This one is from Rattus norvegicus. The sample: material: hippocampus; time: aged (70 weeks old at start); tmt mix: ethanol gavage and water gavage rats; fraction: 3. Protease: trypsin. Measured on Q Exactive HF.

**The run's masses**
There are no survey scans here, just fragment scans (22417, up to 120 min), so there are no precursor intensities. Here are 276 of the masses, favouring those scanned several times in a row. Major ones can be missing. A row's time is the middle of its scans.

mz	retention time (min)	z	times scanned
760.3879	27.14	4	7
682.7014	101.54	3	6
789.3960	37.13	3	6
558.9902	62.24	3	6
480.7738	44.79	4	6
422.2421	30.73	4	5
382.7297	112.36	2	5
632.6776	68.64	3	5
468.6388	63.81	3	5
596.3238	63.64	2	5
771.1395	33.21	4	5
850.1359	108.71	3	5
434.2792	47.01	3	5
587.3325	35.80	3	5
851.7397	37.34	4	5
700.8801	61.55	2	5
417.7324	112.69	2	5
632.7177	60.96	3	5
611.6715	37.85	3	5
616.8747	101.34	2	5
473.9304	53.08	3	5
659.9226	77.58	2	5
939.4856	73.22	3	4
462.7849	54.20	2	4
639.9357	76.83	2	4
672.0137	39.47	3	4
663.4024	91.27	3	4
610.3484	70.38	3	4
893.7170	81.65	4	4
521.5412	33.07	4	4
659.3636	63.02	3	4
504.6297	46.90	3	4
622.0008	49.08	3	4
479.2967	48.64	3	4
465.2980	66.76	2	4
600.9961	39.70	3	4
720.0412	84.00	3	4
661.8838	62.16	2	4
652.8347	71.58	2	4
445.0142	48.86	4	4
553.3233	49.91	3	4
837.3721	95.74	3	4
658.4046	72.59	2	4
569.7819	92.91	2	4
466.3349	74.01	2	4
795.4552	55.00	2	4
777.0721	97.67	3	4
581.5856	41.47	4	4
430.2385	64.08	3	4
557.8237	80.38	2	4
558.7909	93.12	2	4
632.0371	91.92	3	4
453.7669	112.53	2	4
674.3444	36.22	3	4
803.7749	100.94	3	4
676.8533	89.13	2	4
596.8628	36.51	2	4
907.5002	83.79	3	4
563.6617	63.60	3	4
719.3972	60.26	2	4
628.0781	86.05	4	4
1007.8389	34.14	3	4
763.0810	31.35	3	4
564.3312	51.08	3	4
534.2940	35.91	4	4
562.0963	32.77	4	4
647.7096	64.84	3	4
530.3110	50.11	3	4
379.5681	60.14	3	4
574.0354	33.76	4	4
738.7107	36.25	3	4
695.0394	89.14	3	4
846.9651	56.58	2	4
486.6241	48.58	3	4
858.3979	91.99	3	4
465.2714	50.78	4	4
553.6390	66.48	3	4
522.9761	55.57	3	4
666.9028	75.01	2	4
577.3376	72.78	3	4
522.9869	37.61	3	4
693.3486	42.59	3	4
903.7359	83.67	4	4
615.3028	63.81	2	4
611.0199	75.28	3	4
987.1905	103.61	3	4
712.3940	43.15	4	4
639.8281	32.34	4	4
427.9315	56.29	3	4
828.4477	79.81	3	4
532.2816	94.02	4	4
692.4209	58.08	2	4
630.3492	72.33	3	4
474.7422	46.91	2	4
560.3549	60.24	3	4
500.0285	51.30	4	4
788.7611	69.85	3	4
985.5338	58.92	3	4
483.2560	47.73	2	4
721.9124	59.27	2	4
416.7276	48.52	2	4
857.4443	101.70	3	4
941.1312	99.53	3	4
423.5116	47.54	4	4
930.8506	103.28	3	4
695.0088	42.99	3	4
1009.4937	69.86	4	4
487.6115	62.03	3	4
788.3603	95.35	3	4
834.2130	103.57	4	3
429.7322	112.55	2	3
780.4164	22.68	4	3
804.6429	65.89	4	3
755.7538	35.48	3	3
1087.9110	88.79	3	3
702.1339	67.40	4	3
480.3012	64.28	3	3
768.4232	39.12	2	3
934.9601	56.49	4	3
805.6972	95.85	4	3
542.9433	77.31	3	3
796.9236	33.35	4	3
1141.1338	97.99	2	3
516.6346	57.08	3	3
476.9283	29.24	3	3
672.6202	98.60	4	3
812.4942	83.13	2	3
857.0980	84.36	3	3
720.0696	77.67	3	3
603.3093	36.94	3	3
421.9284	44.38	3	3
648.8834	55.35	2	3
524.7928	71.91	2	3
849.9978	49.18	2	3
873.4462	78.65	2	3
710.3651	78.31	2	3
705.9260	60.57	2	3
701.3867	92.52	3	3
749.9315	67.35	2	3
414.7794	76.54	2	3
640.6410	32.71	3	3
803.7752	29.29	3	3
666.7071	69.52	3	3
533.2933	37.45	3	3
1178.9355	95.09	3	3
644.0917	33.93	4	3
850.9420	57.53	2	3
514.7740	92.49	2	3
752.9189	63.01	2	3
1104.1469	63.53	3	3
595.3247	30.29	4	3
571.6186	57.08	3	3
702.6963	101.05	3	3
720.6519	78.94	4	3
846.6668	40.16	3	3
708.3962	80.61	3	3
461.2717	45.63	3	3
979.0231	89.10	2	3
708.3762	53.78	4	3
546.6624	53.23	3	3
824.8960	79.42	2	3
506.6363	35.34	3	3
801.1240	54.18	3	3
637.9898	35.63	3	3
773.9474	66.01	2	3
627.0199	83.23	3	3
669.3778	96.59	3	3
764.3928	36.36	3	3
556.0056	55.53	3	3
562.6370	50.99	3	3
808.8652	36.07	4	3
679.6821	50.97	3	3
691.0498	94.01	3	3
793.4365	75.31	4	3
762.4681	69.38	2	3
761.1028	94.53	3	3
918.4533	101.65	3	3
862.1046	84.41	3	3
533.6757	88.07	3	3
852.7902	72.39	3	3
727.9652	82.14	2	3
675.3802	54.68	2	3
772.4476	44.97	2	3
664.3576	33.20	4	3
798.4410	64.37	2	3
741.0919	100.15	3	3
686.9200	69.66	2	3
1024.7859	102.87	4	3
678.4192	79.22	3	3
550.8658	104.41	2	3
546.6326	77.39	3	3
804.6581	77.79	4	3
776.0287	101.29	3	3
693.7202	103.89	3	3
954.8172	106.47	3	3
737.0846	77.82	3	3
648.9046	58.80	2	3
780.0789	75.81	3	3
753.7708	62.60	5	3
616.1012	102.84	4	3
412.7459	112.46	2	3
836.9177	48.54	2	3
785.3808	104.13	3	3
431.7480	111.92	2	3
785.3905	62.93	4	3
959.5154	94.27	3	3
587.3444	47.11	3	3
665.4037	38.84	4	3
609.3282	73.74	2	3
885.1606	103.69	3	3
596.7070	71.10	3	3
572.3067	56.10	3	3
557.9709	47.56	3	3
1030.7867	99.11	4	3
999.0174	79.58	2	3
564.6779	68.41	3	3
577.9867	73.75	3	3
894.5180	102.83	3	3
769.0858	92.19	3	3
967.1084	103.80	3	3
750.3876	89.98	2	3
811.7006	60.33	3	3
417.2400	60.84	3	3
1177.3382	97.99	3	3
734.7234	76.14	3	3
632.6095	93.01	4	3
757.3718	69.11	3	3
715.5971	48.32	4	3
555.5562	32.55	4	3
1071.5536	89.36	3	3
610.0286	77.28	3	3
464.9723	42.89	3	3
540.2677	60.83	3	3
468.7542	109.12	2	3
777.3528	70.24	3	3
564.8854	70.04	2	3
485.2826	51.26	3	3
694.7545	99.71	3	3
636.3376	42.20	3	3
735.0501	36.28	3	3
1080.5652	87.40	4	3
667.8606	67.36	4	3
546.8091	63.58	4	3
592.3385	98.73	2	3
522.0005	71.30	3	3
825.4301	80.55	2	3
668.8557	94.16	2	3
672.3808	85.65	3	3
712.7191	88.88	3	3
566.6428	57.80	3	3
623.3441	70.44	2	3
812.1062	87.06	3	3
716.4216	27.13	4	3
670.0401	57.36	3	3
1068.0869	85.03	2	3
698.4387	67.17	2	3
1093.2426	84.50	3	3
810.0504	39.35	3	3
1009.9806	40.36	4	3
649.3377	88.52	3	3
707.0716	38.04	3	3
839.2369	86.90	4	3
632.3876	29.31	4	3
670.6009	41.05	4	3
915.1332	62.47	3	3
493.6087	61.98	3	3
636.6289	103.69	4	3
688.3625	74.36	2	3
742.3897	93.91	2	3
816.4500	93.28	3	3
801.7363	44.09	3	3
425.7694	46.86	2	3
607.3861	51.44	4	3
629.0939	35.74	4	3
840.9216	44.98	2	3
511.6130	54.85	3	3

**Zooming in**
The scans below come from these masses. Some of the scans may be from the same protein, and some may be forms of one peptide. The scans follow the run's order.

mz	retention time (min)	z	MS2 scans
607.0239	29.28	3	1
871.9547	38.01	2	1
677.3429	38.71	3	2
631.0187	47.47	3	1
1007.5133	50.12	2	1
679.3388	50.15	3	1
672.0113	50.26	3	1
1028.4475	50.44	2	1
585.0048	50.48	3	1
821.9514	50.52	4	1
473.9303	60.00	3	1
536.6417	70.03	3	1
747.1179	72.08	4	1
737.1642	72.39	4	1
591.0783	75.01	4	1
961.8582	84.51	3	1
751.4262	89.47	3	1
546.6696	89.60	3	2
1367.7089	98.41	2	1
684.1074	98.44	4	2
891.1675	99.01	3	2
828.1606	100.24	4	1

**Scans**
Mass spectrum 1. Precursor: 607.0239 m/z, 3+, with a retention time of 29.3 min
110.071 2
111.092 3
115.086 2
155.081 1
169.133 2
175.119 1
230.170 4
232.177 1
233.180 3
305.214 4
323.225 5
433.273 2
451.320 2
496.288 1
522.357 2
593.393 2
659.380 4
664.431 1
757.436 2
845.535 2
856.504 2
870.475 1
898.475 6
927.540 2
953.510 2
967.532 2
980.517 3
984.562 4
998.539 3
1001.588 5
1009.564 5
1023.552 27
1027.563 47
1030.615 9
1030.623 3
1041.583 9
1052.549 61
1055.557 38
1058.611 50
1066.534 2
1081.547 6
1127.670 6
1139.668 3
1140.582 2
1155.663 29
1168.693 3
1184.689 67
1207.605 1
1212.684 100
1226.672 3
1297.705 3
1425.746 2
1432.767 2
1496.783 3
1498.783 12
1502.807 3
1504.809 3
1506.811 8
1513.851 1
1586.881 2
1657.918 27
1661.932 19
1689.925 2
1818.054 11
Peak assignments:
305.21: whole tag
451.32: y1
522.36: y2
593.39: y3
664.43: y4
953.51: y6
1009.56: b3-NH3
1226.67: b5
1297.71: b6
Proposed peptide: (tmtpro)-EK(tmtpro)C(cam)EAAAK(tmtpro) [90%]

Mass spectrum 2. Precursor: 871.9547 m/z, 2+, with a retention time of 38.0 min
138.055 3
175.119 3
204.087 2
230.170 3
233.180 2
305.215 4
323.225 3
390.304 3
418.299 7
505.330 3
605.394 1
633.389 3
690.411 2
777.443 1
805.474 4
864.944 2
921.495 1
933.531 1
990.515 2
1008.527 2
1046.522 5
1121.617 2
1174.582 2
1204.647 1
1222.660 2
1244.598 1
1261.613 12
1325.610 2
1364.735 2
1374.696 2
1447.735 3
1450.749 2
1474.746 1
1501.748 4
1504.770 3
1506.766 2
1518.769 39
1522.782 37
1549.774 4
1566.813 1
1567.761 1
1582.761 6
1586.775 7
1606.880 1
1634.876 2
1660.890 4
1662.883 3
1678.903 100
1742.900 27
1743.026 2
Peak assignments:
175.12: y1
305.22: whole tag
390.30: a1
418.30: b1
505.33: b2
605.39: a3
633.39: b3
690.41: b4
777.44: b5
921.50: b7
990.52: b8-H2O
1008.53: b8
1046.52: y12-CH4SO
1121.62: b9
1174.58: y13-CH4SO
1204.65: b10-H2O
1222.66: b10
1261.61: y14-CH4SO
1325.61: y14
1364.74: b12
1742.90: precursor
Proposed peptide: (tmtpro)-LSQGSGSSITAAGM(ox)R [90%]

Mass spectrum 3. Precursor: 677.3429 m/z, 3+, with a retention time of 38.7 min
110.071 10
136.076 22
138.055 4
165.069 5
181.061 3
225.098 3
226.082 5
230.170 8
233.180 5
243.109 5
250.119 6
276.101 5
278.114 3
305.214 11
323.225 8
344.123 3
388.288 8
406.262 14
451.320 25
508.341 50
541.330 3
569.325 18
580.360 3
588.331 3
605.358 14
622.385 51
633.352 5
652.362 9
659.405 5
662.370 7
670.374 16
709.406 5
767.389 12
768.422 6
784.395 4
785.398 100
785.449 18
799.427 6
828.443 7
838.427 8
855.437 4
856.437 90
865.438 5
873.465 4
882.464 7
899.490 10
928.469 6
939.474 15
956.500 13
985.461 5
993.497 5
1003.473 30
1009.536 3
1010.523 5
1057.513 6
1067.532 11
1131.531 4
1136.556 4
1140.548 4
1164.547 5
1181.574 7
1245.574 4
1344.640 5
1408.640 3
Peak assignments:
136.08: imm. Y
243.11: QN internal
250.12: NY-CO internal
276.10: M(ox)Q internal
278.11: NY internal
305.21: whole tag
406.26: b1
451.32: y1
508.34: y2
541.33: a2
569.33: b2
605.36: y3-NH3
622.39: y3
652.36: b3-H2O
670.37: b3
767.39: b4-H2O
768.42: y4-NH3
785.40: b4
785.45: y4
828.44: a5
838.43: b5-H2O
856.44: b5
882.46: y5-NH3
899.49: y5
939.47: b6-CH4SO
985.46: b6-H2O
1003.47: b6
1010.52: y6-NH3
1067.53: b7-CH4SO
1131.53: b7
1181.57: b8-CH4SO
1245.57: b8
1344.64: b9-CH4SO
1408.64: b9
Proposed peptide: (tmtpro)-TYTDAM(ox)QNYNGK(tmtpro) [99%]

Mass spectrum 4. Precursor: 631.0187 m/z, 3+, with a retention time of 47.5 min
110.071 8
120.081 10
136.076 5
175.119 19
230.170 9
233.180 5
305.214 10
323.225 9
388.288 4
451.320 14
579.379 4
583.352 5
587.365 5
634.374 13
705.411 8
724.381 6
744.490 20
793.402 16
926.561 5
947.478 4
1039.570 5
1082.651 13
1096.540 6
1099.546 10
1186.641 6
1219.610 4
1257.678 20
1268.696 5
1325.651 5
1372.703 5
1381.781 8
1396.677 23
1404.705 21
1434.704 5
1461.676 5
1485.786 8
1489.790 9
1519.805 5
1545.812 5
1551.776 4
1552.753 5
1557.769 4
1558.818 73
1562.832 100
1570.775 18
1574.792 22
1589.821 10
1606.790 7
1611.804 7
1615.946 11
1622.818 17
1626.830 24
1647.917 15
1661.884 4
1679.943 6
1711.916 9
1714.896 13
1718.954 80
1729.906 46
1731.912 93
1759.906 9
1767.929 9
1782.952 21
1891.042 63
Peak assignments:
120.08: imm. F
175.12: y1
305.21: whole tag
634.37: b3
705.41: b4
1039.57: y6
1186.64: y7
1257.68: y8
1372.70: y9
1485.79: y10
1891.04: precursor
Proposed peptide: (tmtpro)-TLDAFSSEK(tmtpro)ER [90%]

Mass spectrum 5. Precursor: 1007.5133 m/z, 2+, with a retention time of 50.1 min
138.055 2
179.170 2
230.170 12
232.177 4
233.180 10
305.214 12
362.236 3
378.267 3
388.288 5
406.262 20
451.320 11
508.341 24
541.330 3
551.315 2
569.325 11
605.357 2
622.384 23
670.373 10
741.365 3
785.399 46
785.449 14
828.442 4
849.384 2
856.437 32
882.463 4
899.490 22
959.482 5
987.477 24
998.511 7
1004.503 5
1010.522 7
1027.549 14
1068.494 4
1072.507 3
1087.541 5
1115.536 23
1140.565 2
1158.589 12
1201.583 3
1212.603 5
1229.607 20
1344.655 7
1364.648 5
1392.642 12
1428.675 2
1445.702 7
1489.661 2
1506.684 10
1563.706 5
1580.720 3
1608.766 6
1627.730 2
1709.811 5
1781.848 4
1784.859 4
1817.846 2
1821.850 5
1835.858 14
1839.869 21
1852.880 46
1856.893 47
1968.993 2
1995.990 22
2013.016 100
Against scan 3, the neutral mass is about 15.99 Da lighter. The peaks in common include that scan's b3, b4, b5, y1, y2, y3, y4 and y5. Moved by the same mass: scan 3's b6 to 987.48, b7 to 1115.54, b9 to 1392.64.
Peak assignments:
305.21: whole tag
378.27: a1
406.26: b1
451.32: y1
508.34: y2
541.33: a2
551.32: b2-H2O
569.33: b2
605.36: y3-NH3
622.38: y3
670.37: b3
785.40: b4
785.45: y4
828.44: a5
856.44: b5
882.46: y5-NH3
899.49: y5
959.48: a6
987.48: b6
998.51: precursor-H2O++
1010.52: y6-NH3
1027.55: y6
1087.54: a7
1115.54: b7
1158.59: y7
1212.60: y8-NH3
1344.66: y9
1364.65: a9
1392.64: b9
1428.68: y10-NH3
1445.70: y10
1489.66: b10-NH3
1506.68: b10
1563.71: b11
1608.77: y11
Proposed peptide: (tmtpro)-TYTDAMQNYNGK(tmtpro) [99%]

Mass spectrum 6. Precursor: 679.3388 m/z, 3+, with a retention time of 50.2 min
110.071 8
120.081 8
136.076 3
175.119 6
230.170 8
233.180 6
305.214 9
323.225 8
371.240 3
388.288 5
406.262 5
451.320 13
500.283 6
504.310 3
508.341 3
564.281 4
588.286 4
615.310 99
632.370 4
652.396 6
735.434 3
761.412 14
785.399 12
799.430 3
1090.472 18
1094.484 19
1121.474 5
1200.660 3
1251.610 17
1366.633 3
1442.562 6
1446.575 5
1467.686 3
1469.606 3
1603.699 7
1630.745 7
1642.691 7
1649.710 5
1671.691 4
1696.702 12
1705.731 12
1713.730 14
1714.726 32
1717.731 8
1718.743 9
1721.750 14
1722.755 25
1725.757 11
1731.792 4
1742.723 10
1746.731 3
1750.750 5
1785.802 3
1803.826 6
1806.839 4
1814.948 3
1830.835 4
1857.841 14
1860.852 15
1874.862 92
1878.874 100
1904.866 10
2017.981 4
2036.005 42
Peak assignments: no ion series assigned
Proposed peptide: unknown

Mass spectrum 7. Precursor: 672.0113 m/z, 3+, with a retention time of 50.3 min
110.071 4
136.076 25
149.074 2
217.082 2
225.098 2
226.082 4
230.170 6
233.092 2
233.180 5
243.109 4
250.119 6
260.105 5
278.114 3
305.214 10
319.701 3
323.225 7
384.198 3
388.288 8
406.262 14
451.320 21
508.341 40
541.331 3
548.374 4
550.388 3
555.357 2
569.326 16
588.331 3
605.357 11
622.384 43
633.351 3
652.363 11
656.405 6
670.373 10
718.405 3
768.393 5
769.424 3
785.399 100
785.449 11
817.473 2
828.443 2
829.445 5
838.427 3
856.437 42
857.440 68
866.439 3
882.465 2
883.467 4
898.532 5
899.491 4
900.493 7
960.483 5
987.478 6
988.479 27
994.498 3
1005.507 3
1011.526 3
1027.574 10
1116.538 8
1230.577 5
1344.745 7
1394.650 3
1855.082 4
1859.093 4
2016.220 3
Same neutral mass as scan 5, at another charge and at about the same time. The peaks in common include that scan's b4, b5, b6, y1, y2, y3, y4 and y5.
Peak assignments:
136.08: imm. Y
217.08: TD internal
243.11: QN internal
250.12: NY-CO internal
260.11: MQ internal
278.11: NY internal
305.21: whole tag
406.26: b1
451.32: y1
508.34: y2
541.33: a2
569.33: b2
605.36: y3-NH3
622.38: y3
652.36: b3-H2O
670.37: b3
785.40: b4
785.45: y4
828.44: a5
838.43: b5-H2O
856.44: b5
882.47: y5-NH3
899.49: y5
987.48: b6
Proposed peptide: (tmtpro)-TYTDAMQNYNGK(tmtpro) [99%]

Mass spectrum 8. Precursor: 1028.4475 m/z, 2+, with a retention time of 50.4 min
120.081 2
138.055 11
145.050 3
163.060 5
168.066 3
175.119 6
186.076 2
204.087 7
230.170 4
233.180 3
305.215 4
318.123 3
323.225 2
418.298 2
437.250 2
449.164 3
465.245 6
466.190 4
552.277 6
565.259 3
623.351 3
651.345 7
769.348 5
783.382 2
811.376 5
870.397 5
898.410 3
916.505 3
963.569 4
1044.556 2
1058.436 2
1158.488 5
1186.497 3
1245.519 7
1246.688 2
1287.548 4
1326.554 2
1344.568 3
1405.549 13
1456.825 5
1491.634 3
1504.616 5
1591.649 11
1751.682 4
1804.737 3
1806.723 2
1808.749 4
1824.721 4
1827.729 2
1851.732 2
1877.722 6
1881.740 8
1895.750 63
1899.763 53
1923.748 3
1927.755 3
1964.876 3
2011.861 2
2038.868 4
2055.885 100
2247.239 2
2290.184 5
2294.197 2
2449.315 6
Peak assignments:
120.08: imm. F
175.12: y1
305.22: whole tag
318.12: y2-NH3
437.25: a1
449.16: y3-NH3
465.25: b1
466.19: y3
552.28: b2
565.26: y4
623.35: a3
651.35: b3
769.35: y6
783.38: a4
811.38: b4
870.40: y7
898.41: b5
1058.44: b6
1158.49: y9
1186.50: b7
1245.52: y10
1287.55: b8
1326.55: b9-H2O
1344.57: b9
1405.55: y11
1491.63: b10
1504.62: y12
1591.65: y13
2055.89: precursor
Proposed peptide: (tmtpro)-C(cam)SVC(cam)SC(cam)QTGFVMC(cam)R [99%]

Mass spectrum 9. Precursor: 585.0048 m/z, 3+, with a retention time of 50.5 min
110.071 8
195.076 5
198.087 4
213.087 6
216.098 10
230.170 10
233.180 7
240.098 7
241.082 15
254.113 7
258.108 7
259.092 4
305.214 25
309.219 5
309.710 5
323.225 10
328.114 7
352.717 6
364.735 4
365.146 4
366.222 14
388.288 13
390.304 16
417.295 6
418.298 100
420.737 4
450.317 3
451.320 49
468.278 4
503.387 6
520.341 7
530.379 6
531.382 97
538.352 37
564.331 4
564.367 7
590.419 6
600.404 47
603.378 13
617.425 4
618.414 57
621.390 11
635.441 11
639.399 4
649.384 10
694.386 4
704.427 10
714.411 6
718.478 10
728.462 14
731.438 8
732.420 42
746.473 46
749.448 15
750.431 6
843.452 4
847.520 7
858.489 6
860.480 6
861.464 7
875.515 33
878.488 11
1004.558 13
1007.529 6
Peak assignments:
198.09: SQ-H2O internal
216.10: SQ internal
240.10: QE-H2O internal
241.08: EE-H2O internal
258.11: QE internal
259.09: EE internal
305.21: whole tag
366.22: y4-H2O++
390.30: a1
418.30: b1
451.32: y1
503.39: a2
520.34: y2-H2O
531.38: b2
538.35: y2
590.42: a3
600.40: b3-H2O
603.38: y3-H2O
618.41: b3
621.39: y3
718.48: a4
728.46: b4-H2O
731.44: y4-H2O
732.42: y4-NH3
746.47: b4
749.45: y4
847.52: a5
858.49: b5-NH3
860.48: y5-H2O
861.46: y5-NH3
875.52: b5
878.49: y5
1004.56: b6
1007.53: y6
Proposed peptide: (tmtpro)-LLSQEEQT(-h2o)SK(tmtpro) [85%]

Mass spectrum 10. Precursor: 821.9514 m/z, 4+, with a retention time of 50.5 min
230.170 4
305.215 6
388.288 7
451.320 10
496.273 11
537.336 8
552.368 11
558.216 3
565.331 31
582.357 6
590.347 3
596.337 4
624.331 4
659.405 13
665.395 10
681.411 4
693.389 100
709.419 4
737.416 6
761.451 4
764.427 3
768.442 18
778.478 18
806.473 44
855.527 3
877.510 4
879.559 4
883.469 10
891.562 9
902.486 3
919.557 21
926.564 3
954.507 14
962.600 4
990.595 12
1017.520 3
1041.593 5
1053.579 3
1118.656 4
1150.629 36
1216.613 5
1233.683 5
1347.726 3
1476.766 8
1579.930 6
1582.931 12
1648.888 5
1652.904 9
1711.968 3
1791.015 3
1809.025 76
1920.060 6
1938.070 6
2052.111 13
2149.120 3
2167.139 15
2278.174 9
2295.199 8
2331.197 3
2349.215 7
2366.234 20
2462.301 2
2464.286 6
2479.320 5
Peak assignments:
305.22: whole tag
451.32: y1
537.34: a2
552.37: y2
565.33: b2
659.41: PEK(tmtpro) internal
665.40: a3
681.41: y3
693.39: b3
768.44: y4
778.48: a4
806.47: b4
855.53: PEK(tmtpro)PV internal
883.47: y5
891.56: a5
919.56: b5
926.56: PEK(tmtpro)PVA internal
954.51: y6
962.60: a6
990.60: b6
1053.58: y7
1118.66: b7
1150.63: y8
1233.68: b8
1347.73: b9
1476.77: b10
1582.93: y9
1711.97: y10
1791.02: y11-H2O
1809.03: y11
1920.06: y12-H2O
1938.07: y12
2052.11: y13
2149.12: y14-H2O
2167.14: y14
2278.17: y15-NH3
2295.20: y15
2349.22: y16-NH3
2366.23: y16
2462.30: y17-NH3
2479.32: y17
Proposed peptide: (tmtpro)-PYQLIAQDNEPEK(tmtpro)PVADSETK(tmtpro) [99%]

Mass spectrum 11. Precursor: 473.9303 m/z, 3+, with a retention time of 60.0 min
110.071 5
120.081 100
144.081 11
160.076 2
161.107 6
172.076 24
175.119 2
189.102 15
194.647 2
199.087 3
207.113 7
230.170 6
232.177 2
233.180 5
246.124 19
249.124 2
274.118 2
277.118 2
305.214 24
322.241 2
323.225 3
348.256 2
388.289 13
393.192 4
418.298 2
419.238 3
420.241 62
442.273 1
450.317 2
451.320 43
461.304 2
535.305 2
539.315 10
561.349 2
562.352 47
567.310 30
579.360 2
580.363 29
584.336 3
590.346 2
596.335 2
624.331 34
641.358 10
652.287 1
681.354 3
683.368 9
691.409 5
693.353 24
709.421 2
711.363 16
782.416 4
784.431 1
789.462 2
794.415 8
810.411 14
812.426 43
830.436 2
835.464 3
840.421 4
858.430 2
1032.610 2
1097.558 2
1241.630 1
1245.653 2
Peak assignments:
120.08: imm. F
305.21: whole tag
420.24: b1
451.32: y1
539.32: a2
562.35: y2
567.31: b2
596.34: a3
624.33: b3
683.37: a4
691.41: y3-H2O
693.35: b4-H2O
709.42: y3
711.36: b4
830.44: a5
835.46: y5-H2O
840.42: b5-H2O
858.43: b5
Proposed peptide: (tmtpro)-DFGSFE(-h2o)K(tmtpro) [85%]

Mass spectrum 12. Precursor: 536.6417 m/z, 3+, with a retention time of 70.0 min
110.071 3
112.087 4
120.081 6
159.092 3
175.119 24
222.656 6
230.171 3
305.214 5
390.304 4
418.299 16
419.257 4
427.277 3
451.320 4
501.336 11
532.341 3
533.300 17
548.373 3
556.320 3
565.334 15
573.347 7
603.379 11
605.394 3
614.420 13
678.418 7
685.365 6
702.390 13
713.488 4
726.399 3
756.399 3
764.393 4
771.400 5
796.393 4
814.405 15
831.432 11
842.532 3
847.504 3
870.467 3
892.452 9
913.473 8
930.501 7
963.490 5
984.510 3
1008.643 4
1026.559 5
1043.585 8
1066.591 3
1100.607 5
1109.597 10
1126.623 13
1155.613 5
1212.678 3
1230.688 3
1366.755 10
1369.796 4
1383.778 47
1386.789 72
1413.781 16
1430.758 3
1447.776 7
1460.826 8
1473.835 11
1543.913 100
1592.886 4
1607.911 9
Peak assignments:
112.09: imm. R-NH3
175.12: y1
222.66: y3++
305.21: whole tag
390.30: a1
418.30: b1
427.28: y3-NH3
501.34: b2-CH4SO
556.32: y4-NH3
565.33: b2
573.35: y4
614.42: b3-CH4SO
678.42: b3
685.37: y5-NH3
702.39: y5
713.49: b4-CH4SO
814.41: y6-NH3
831.43: y6
842.53: b5-CH4SO
913.47: y7-NH3
930.50: y7
1026.56: y8-NH3
1043.59: y8
1126.62: y9-CH4SO
1369.80: b9-CH4SO
1607.91: precursor
Proposed peptide: (tmtpro)-LM(ox)LVEEELRR [99%]

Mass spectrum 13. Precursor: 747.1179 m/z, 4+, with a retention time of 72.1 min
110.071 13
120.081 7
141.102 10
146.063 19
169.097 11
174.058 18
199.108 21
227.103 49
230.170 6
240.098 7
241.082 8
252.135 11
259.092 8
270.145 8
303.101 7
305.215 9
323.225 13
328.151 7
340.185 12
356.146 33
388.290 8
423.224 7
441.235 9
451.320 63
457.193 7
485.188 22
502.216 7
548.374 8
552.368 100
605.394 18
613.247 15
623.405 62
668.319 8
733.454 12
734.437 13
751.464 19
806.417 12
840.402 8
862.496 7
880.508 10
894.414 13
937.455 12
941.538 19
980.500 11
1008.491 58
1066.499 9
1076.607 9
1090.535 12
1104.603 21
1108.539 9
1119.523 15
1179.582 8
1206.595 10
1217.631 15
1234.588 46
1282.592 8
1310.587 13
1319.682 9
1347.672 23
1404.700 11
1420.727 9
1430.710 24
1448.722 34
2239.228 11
Peak assignments:
146.06: a1
174.06: b1
252.14: PAT-H2O internal
270.15: PAT internal
303.10: b2
305.22: whole tag
328.15: TPE internal
340.19: PEL internal
356.15: PEE internal
441.24: PELT internal
451.32: y1
457.19: TPEE internal
485.19: PEEE internal
552.37: y2
605.39: y3-H2O
613.25: PEEEQ internal
623.41: y3
668.32: PRPDMA internal
733.45: y4-H2O
734.44: y4-NH3
751.46: y4
862.50: y5-H2O
880.51: y5
1217.63: y8-H2O
1282.59: a12
1310.59: b12
Proposed peptide: (ac)-MEPATAPRPDMAPELTPEEEQATK(tmtpro) [90%]

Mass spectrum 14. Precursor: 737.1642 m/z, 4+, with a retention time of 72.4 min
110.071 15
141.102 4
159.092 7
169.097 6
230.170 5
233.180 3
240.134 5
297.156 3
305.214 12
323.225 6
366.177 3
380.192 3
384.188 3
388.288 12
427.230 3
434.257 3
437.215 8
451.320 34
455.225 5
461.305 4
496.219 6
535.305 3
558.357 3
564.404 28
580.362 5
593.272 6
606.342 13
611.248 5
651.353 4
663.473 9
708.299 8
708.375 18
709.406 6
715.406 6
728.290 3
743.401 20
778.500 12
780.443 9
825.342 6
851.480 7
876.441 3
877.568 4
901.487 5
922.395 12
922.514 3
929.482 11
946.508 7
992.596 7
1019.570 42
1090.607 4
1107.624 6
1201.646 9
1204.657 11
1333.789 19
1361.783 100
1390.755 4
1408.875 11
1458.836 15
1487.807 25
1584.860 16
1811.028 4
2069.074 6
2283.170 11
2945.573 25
Peak assignments:
110.07: imm. H
159.09: imm. W
305.21: whole tag
434.26: b1
451.32: y1
496.22: PPWN(deam) internal
535.31: b2
564.40: y2
593.27: PPPWN(deam) internal
606.34: b3
611.25: PPWN(deam)D internal
663.47: y3
708.30: PPPWN(deam)D internal
715.41: a4
728.29: PWN(deam)DVD internal
743.40: b4
778.50: y4
877.57: y5
901.49: a5
929.48: b5
992.60: y6
1107.62: y7
1333.79: a6
1361.78: b6
1390.76: y9
1458.84: b7
1487.81: y10
1584.86: y11
2069.07: b12
2283.17: b14
Proposed peptide: (tmtpro)-ETAHWK(tmtpro)PPPWN(deam)DVDVLK(tmtpro) [99%]

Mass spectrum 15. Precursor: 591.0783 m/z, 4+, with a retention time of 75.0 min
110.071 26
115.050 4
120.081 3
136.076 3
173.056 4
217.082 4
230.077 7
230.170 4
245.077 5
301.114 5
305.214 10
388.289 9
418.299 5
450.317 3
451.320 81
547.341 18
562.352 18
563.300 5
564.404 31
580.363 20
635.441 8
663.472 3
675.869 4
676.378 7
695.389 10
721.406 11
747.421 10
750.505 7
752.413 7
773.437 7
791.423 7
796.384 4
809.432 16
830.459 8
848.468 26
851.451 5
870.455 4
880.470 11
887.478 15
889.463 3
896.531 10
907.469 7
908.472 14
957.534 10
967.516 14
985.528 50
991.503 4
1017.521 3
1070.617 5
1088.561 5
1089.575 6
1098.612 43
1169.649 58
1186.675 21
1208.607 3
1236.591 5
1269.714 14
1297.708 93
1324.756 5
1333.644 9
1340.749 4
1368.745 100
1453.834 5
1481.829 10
Peak assignments:
110.07: imm. H
115.05: GG internal
173.06: GD internal
217.08: DE-CO internal
230.08: GGD internal
245.08: DE internal
301.11: AGGD internal
305.21: whole tag
451.32: y1
562.35: y2-H2O
563.30: b2
580.36: y2
675.87: b10-H2O++
676.38: b3
695.39: y3
747.42: b4
752.41: y4
791.42: y5-H2O
809.43: y5
830.46: b5-H2O
848.47: b5
880.47: y6
957.53: a6
967.52: b6-H2O
985.53: b6
1070.62: a7
1098.61: b7
1169.65: b8
1269.71: a9
1297.71: b9
1340.75: a10
1368.75: b10
1453.83: a11
1481.83: b11
Proposed peptide: (tmtpro)-EELATHLAQAIAGGDEK(tmtpro) [99%]

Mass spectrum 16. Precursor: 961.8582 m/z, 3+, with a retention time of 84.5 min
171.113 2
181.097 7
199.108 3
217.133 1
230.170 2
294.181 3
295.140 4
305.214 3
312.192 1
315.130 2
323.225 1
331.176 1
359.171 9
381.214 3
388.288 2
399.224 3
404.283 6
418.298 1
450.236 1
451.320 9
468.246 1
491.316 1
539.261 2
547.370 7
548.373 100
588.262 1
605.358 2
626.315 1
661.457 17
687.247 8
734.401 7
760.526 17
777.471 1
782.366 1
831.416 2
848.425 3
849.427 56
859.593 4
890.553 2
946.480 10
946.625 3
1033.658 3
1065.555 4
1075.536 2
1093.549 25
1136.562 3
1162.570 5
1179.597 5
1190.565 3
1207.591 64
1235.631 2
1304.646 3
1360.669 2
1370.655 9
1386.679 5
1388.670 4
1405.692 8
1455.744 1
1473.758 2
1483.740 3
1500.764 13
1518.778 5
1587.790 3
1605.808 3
Peak assignments:
171.11: PT-CO internal
181.10: PT-H2O internal
199.11: PT internal
294.18: PTI-H2O internal
305.21: whole tag
312.19: PTI internal
359.17: PFN internal
399.22: PTIS internal
404.28: b1
451.32: y1
491.32: b2
548.37: y2
605.36: b3
661.46: y3
734.40: b4
760.53: y4
831.42: b5-H2O
849.43: b5
859.59: y5
946.48: b6
946.63: y6
1033.66: y7
1065.56: a7
1075.54: b7-H2O
1093.55: b7
1179.60: a8
1190.57: b8-NH3
1207.59: b8
1304.65: b9
1388.67: b10-NH3
1405.69: b10
1500.76: b11-H2O
1518.78: b11
1587.79: b12-H2O
1605.81: b12
Proposed peptide: (tmtpro)-VSNEDPFNPTISSSASSVVIPK(tmtpro) [99%]

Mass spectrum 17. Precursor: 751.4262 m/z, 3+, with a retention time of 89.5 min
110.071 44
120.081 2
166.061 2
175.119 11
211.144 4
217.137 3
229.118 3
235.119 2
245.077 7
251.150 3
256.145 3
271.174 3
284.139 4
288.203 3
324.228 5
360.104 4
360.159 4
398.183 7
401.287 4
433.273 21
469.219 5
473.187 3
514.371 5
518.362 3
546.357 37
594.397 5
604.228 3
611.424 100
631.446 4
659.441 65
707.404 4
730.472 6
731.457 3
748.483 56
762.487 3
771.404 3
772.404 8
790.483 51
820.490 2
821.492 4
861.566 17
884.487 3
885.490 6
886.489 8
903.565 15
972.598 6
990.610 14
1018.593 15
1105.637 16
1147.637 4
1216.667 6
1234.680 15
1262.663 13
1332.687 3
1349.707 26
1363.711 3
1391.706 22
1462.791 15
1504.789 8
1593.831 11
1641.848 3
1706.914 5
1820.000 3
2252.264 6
Peak assignments:
110.07: imm. H
175.12: y1
211.14: PL internal
229.12: LD internal
235.12: HP internal
245.08: DE internal
251.15: IH internal
271.17: y2-NH3
288.20: y2
324.23: PLL internal
360.10: DED internal
360.16: MLD internal
401.29: y3
433.27: b1
473.19: LDED internal
514.37: y4
518.36: a2
546.36: b2
594.40: y5-NH3
611.42: y5
631.45: a3
659.44: b3
731.46: y6-NH3
748.48: y6
762.49: a4
790.48: b4
861.57: y7
903.57: b5
972.60: y8-H2O
990.61: y8
1018.59: b6
1105.64: y9
1147.64: b7
1216.67: y10-H2O
1234.68: y10
1262.66: b8
1332.69: y11-NH3
1349.71: y11
1363.71: a9
1391.71: b9
1462.79: y12
1504.79: b10
1593.83: y13
1641.85: b11
1706.91: y14
1820.00: y15
2252.26: precursor
Proposed peptide: (tmtpro)-QLLMLDEDEIHPLLIR [99%]

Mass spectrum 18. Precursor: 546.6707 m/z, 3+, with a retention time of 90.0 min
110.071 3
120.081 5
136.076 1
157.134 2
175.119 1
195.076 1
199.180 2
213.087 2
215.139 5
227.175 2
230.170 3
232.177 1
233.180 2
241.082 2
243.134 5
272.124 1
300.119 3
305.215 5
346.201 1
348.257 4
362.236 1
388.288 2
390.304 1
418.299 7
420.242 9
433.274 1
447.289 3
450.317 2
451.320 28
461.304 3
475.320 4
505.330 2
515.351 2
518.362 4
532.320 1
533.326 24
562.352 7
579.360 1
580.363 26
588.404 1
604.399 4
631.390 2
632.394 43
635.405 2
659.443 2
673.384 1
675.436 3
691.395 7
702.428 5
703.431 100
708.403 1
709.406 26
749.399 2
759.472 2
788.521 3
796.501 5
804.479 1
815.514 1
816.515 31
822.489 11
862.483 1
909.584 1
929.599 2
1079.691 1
Peak assignments:
199.18: IL-CO internal
215.14: LE-CO internal
227.18: IL internal
243.13: LE internal
305.22: whole tag
346.20: y3-H2O++
420.24: b1
451.32: y1
505.33: a2
533.33: b2
562.35: y2-H2O
580.36: y2
604.40: a3
632.39: b3
675.44: a4
691.40: y3-H2O
703.43: b4
709.41: y3
788.52: a5
804.48: y4-H2O
816.52: b5
822.49: y4
929.60: b6
Proposed peptide: (tmtpro)-DLVAILEEK(tmtpro) [99%]

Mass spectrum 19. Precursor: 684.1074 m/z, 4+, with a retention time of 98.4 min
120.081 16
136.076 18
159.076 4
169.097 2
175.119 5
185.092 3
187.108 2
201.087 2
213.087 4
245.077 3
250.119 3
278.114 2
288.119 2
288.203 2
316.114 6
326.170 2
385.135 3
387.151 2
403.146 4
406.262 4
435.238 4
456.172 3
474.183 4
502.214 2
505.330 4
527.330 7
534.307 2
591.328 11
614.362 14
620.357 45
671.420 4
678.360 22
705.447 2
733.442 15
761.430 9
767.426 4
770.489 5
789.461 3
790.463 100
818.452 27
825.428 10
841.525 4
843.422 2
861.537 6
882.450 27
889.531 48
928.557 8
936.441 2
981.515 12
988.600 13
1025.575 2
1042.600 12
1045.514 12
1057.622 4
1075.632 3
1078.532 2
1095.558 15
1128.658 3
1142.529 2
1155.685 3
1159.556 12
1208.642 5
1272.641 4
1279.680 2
Peak assignments:
120.08: imm. F
136.08: imm. Y
159.08: SA internal
169.10: VS-H2O internal
175.12: y1
187.11: VS internal
201.09: AE internal
245.08: ED internal
250.12: NY-CO internal
278.11: NY internal
288.12: SAE internal
288.20: y2
316.11: AED internal
387.15: AEDA internal
403.15: SAED internal
406.26: b1
435.24: y3
505.33: b2
527.33: y5-CH4SO
534.31: y4
591.33: y5
614.36: y6-CH4SO
620.36: b3
678.36: y6
705.45: a4
733.44: b4
761.43: y7-CH4SO
790.46: b5
818.45: y8-CH4SO
825.43: y7
861.54: a6
882.45: y8
889.53: b6
981.52: y9-CH4SO
988.60: b7
1045.51: y9
1057.62: b8-H2O
1075.63: b8
1095.56: y10-CH4SO
1128.66: b9-H2O
1142.53: y10-NH3
1159.56: y10
1208.64: y11-CH4SO
1272.64: y11
1279.68: y12-CH4SO
Proposed peptide: (tmtpro)-TVDIGVVSAEDALNYGFSGVM(ox)LR [99%]

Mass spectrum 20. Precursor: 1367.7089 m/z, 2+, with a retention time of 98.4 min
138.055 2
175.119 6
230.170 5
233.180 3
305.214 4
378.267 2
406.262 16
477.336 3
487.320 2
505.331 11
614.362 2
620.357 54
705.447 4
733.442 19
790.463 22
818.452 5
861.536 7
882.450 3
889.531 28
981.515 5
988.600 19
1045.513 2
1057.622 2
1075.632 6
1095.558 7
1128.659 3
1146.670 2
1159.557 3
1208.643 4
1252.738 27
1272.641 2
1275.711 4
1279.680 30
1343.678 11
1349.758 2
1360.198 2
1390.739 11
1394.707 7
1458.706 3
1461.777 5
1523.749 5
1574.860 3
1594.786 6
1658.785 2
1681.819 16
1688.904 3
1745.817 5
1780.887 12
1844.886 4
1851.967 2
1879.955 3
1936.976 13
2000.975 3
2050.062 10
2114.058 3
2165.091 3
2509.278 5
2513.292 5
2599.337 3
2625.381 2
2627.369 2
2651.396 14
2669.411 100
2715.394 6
Peak assignments:
175.12: y1
305.21: whole tag
378.27: a1
406.26: b1
477.34: a2
487.32: b2-H2O
505.33: b2
614.36: y6-CH4SO
620.36: b3
705.45: a4
733.44: b4
790.46: b5
818.45: y8-CH4SO
861.54: a6
882.45: y8
889.53: b6
981.52: y9-CH4SO
988.60: b7
1045.51: y9
1057.62: b8-H2O
1075.63: b8
1095.56: y10-CH4SO
1128.66: b9-H2O
1146.67: b9
1159.56: y10
1208.64: y11-CH4SO
1272.64: y11
1275.71: b10
1279.68: y12-CH4SO
1343.68: y12
1390.74: b11
1394.71: y13-CH4SO
1458.71: y13
1461.78: b12
1523.75: y14-CH4SO
1574.86: b13
1594.79: y15-CH4SO
1658.79: y15
1681.82: y16-CH4SO
1688.90: b14
1745.82: y16
1780.89: y17-CH4SO
1844.89: y17
1851.97: b15
1879.96: y18-CH4SO
1936.98: y19-CH4SO
2000.98: y19
2050.06: y20-CH4SO
2114.06: y20
2165.09: y21-CH4SO
Proposed peptide: (tmtpro)-TVDIGVVSAEDALNYGFSGVM(ox)LR isolated at M+1 [99%]

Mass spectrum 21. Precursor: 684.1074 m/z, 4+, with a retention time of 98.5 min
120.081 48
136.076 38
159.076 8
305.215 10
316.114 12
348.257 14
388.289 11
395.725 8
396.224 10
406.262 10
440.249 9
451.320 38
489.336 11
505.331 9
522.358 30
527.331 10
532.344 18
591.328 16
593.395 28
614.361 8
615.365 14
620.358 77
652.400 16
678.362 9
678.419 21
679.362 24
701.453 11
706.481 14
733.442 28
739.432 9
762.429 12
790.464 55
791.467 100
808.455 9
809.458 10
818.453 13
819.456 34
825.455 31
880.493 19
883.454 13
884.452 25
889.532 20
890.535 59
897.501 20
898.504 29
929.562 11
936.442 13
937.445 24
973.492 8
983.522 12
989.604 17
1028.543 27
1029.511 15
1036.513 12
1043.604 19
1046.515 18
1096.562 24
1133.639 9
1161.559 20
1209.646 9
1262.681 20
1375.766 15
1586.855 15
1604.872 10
Same precursor as scan 19 and at about the same time. Recurring here: that scan's b1, b2, b3, b4, b5, b6, y5 and y6.
Peak assignments:
120.08: imm. F
136.08: imm. Y
305.22: whole tag
316.11: AED internal
406.26: b1
505.33: b2
527.33: y5-CH4SO
591.33: y5
614.36: y6-CH4SO
620.36: b3
678.36: y6
733.44: b4
790.46: b5
818.45: y8-CH4SO
889.53: b6
Proposed peptide: (tmtpro)-TVDIGVVSAEDALNYGFSGVM(ox)LR [90%]

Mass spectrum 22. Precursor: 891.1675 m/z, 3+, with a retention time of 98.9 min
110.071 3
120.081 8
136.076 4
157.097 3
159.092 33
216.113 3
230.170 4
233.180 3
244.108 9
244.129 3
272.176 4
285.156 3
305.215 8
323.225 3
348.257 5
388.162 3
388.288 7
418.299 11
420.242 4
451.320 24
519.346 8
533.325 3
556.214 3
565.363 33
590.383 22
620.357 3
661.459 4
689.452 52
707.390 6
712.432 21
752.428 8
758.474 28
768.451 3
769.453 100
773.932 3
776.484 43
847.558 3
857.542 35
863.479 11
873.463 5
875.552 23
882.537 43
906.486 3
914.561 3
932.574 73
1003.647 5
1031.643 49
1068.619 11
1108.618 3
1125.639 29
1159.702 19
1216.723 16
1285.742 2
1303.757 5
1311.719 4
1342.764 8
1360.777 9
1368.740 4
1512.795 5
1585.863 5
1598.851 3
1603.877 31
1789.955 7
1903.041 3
Peak assignments:
120.08: imm. F
157.10: VG internal
159.09: imm. W
216.11: GW-CO internal
244.11: GW internal
244.13: SVG internal
285.16: GVQ internal
305.22: whole tag
388.16: GSGW internal
418.30: b1
451.32: y1
519.35: b2
565.36: y2
590.38: b3
661.46: a4
689.45: b4
712.43: y3
752.43: y4-NH3
758.47: b5-H2O
769.45: y4
776.48: b5
847.56: a6
857.54: b6-H2O
875.55: b6
882.54: y5
914.56: b7-H2O
932.57: b7
1003.65: a8
1031.64: b8
1068.62: y6
1108.62: y7-NH3
1125.64: y7
1159.70: b9
1216.72: b10
1285.74: b11-H2O
1303.76: b11
1311.72: y8
1342.76: b12-H2O
1360.78: b12
1368.74: y9
1512.80: y11
1585.86: b14-H2O
1603.88: b14
1789.96: b15
1903.04: b16
Proposed peptide: (tmtpro)-LTAVSVGVQGSGWGWLGFNK(tmtpro) [99%]

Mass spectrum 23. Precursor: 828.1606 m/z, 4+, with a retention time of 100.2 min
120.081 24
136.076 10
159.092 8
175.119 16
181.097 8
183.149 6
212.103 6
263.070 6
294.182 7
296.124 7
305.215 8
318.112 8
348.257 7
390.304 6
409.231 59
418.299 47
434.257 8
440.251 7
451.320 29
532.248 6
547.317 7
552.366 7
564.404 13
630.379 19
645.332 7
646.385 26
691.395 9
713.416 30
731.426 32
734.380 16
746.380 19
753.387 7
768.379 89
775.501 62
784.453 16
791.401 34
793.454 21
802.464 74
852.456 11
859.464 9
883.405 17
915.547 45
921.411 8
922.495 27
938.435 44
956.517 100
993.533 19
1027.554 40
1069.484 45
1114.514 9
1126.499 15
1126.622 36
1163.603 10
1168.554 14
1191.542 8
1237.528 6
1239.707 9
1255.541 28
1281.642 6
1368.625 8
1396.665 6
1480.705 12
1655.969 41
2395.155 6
Peak assignments:
159.09: imm. W
175.12: y1
305.22: whole tag
318.11: MGE internal
434.26: b1
532.25: y4
645.33: y5
734.38: b3
746.38: y6
791.40: b4
859.46: y7
921.41: b5-NH3
938.44: b5
956.52: y8
1027.55: y9
1069.48: b6
1126.50: b7
1126.62: y10
1191.54: b8-CH4SO
1237.53: b8-H2O
1239.71: y11
1255.54: b8
1368.63: b9
Proposed peptide: (tmtpro)-EWNGM(ox)MGELLSGQADMIVAPLTINNER [98%]

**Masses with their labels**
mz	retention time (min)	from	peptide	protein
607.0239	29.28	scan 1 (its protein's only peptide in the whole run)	(tmtpro)-EK(tmtpro)C(cam)EAAAK(tmtpro)	Retinol dehydrogenase 13 (A0A8I6AG15) (rests on one peptide)
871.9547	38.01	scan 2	(tmtpro)-LSQGSGSSITAAGM(ox)R	Syngap1
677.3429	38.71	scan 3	(tmtpro)-TYTDAM(ox)QNYNGK(tmtpro)	Tspan7
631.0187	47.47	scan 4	(tmtpro)-TLDAFSSEK(tmtpro)ER	Cpped1
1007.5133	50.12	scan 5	(tmtpro)-TYTDAMQNYNGK(tmtpro)	Tspan7
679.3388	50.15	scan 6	no label	-
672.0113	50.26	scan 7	(tmtpro)-TYTDAMQNYNGK(tmtpro)	Tspan7
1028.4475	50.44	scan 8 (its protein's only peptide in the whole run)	(tmtpro)-C(cam)SVC(cam)SC(cam)QTGFVMC(cam)R	Nell2 (rests on one peptide)
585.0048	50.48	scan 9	(tmtpro)-LLSQEEQT(-h2o)SK(tmtpro)	Syngap1
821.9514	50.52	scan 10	(tmtpro)-PYQLIAQDNEPEK(tmtpro)PVADSETK(tmtpro)	Slc1a3
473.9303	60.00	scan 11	(tmtpro)-DFGSFE(-h2o)K(tmtpro)	Sod2
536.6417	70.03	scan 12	(tmtpro)-LM(ox)LVEEELRR	Syngap1
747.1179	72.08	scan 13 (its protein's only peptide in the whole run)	(ac)-MEPATAPRPDMAPELTPEEEQATK(tmtpro)	Ptpn9 (rests on one peptide)
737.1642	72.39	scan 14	(tmtpro)-ETAHWK(tmtpro)PPPWN(deam)DVDVLK(tmtpro)	Ndufs2
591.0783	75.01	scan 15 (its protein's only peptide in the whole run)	(tmtpro)-EELATHLAQAIAGGDEK(tmtpro)	Sharpin (rests on one peptide)
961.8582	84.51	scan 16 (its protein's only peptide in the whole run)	(tmtpro)-VSNEDPFNPTISSSASSVVIPK(tmtpro)	Eps15 (rests on one peptide)
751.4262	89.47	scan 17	(tmtpro)-QLLMLDEDEIHPLLIR	Syngap1
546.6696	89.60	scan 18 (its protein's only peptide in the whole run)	(tmtpro)-DLVAILEEK(tmtpro)	Plekhg1 (rests on one peptide)
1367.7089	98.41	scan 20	(tmtpro)-TVDIGVVSAEDALNYGFSGVM(ox)LR isolated at M+1	Ndufs2
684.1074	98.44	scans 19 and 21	(tmtpro)-TVDIGVVSAEDALNYGFSGVM(ox)LR	Ndufs2
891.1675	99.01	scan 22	(tmtpro)-LTAVSVGVQGSGWGWLGFNK(tmtpro)	Sod2
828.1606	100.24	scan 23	(tmtpro)-EWNGM(ox)MGELLSGQADMIVAPLTINNER	Grin1

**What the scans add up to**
- Scans 2, 9, 12 and 17: 4 peptides of Ras/Rap GTPase-activating protein SynGAP (Syngap1, Q9QUH6). These scans cover residues 55-70, 891-905, 1223-1232 and 1266-1275 of its 1308 residues.
- Scans 11 and 22: 2 peptides of Superoxide dismutase [Mn], mitochondrial (Sod2, P07895). These scans cover residues 124-130 and 135-154 of its 222 residues.
- Scans 14, 19, 20 and 21: 2 peptides of NADH dehydrogenase [ubiquinone] iron-sulfur protein 2, mitochondrial (Ndufs2, Q641Y2). These scans cover residues 57-73 and 272-294 of its 463 residues.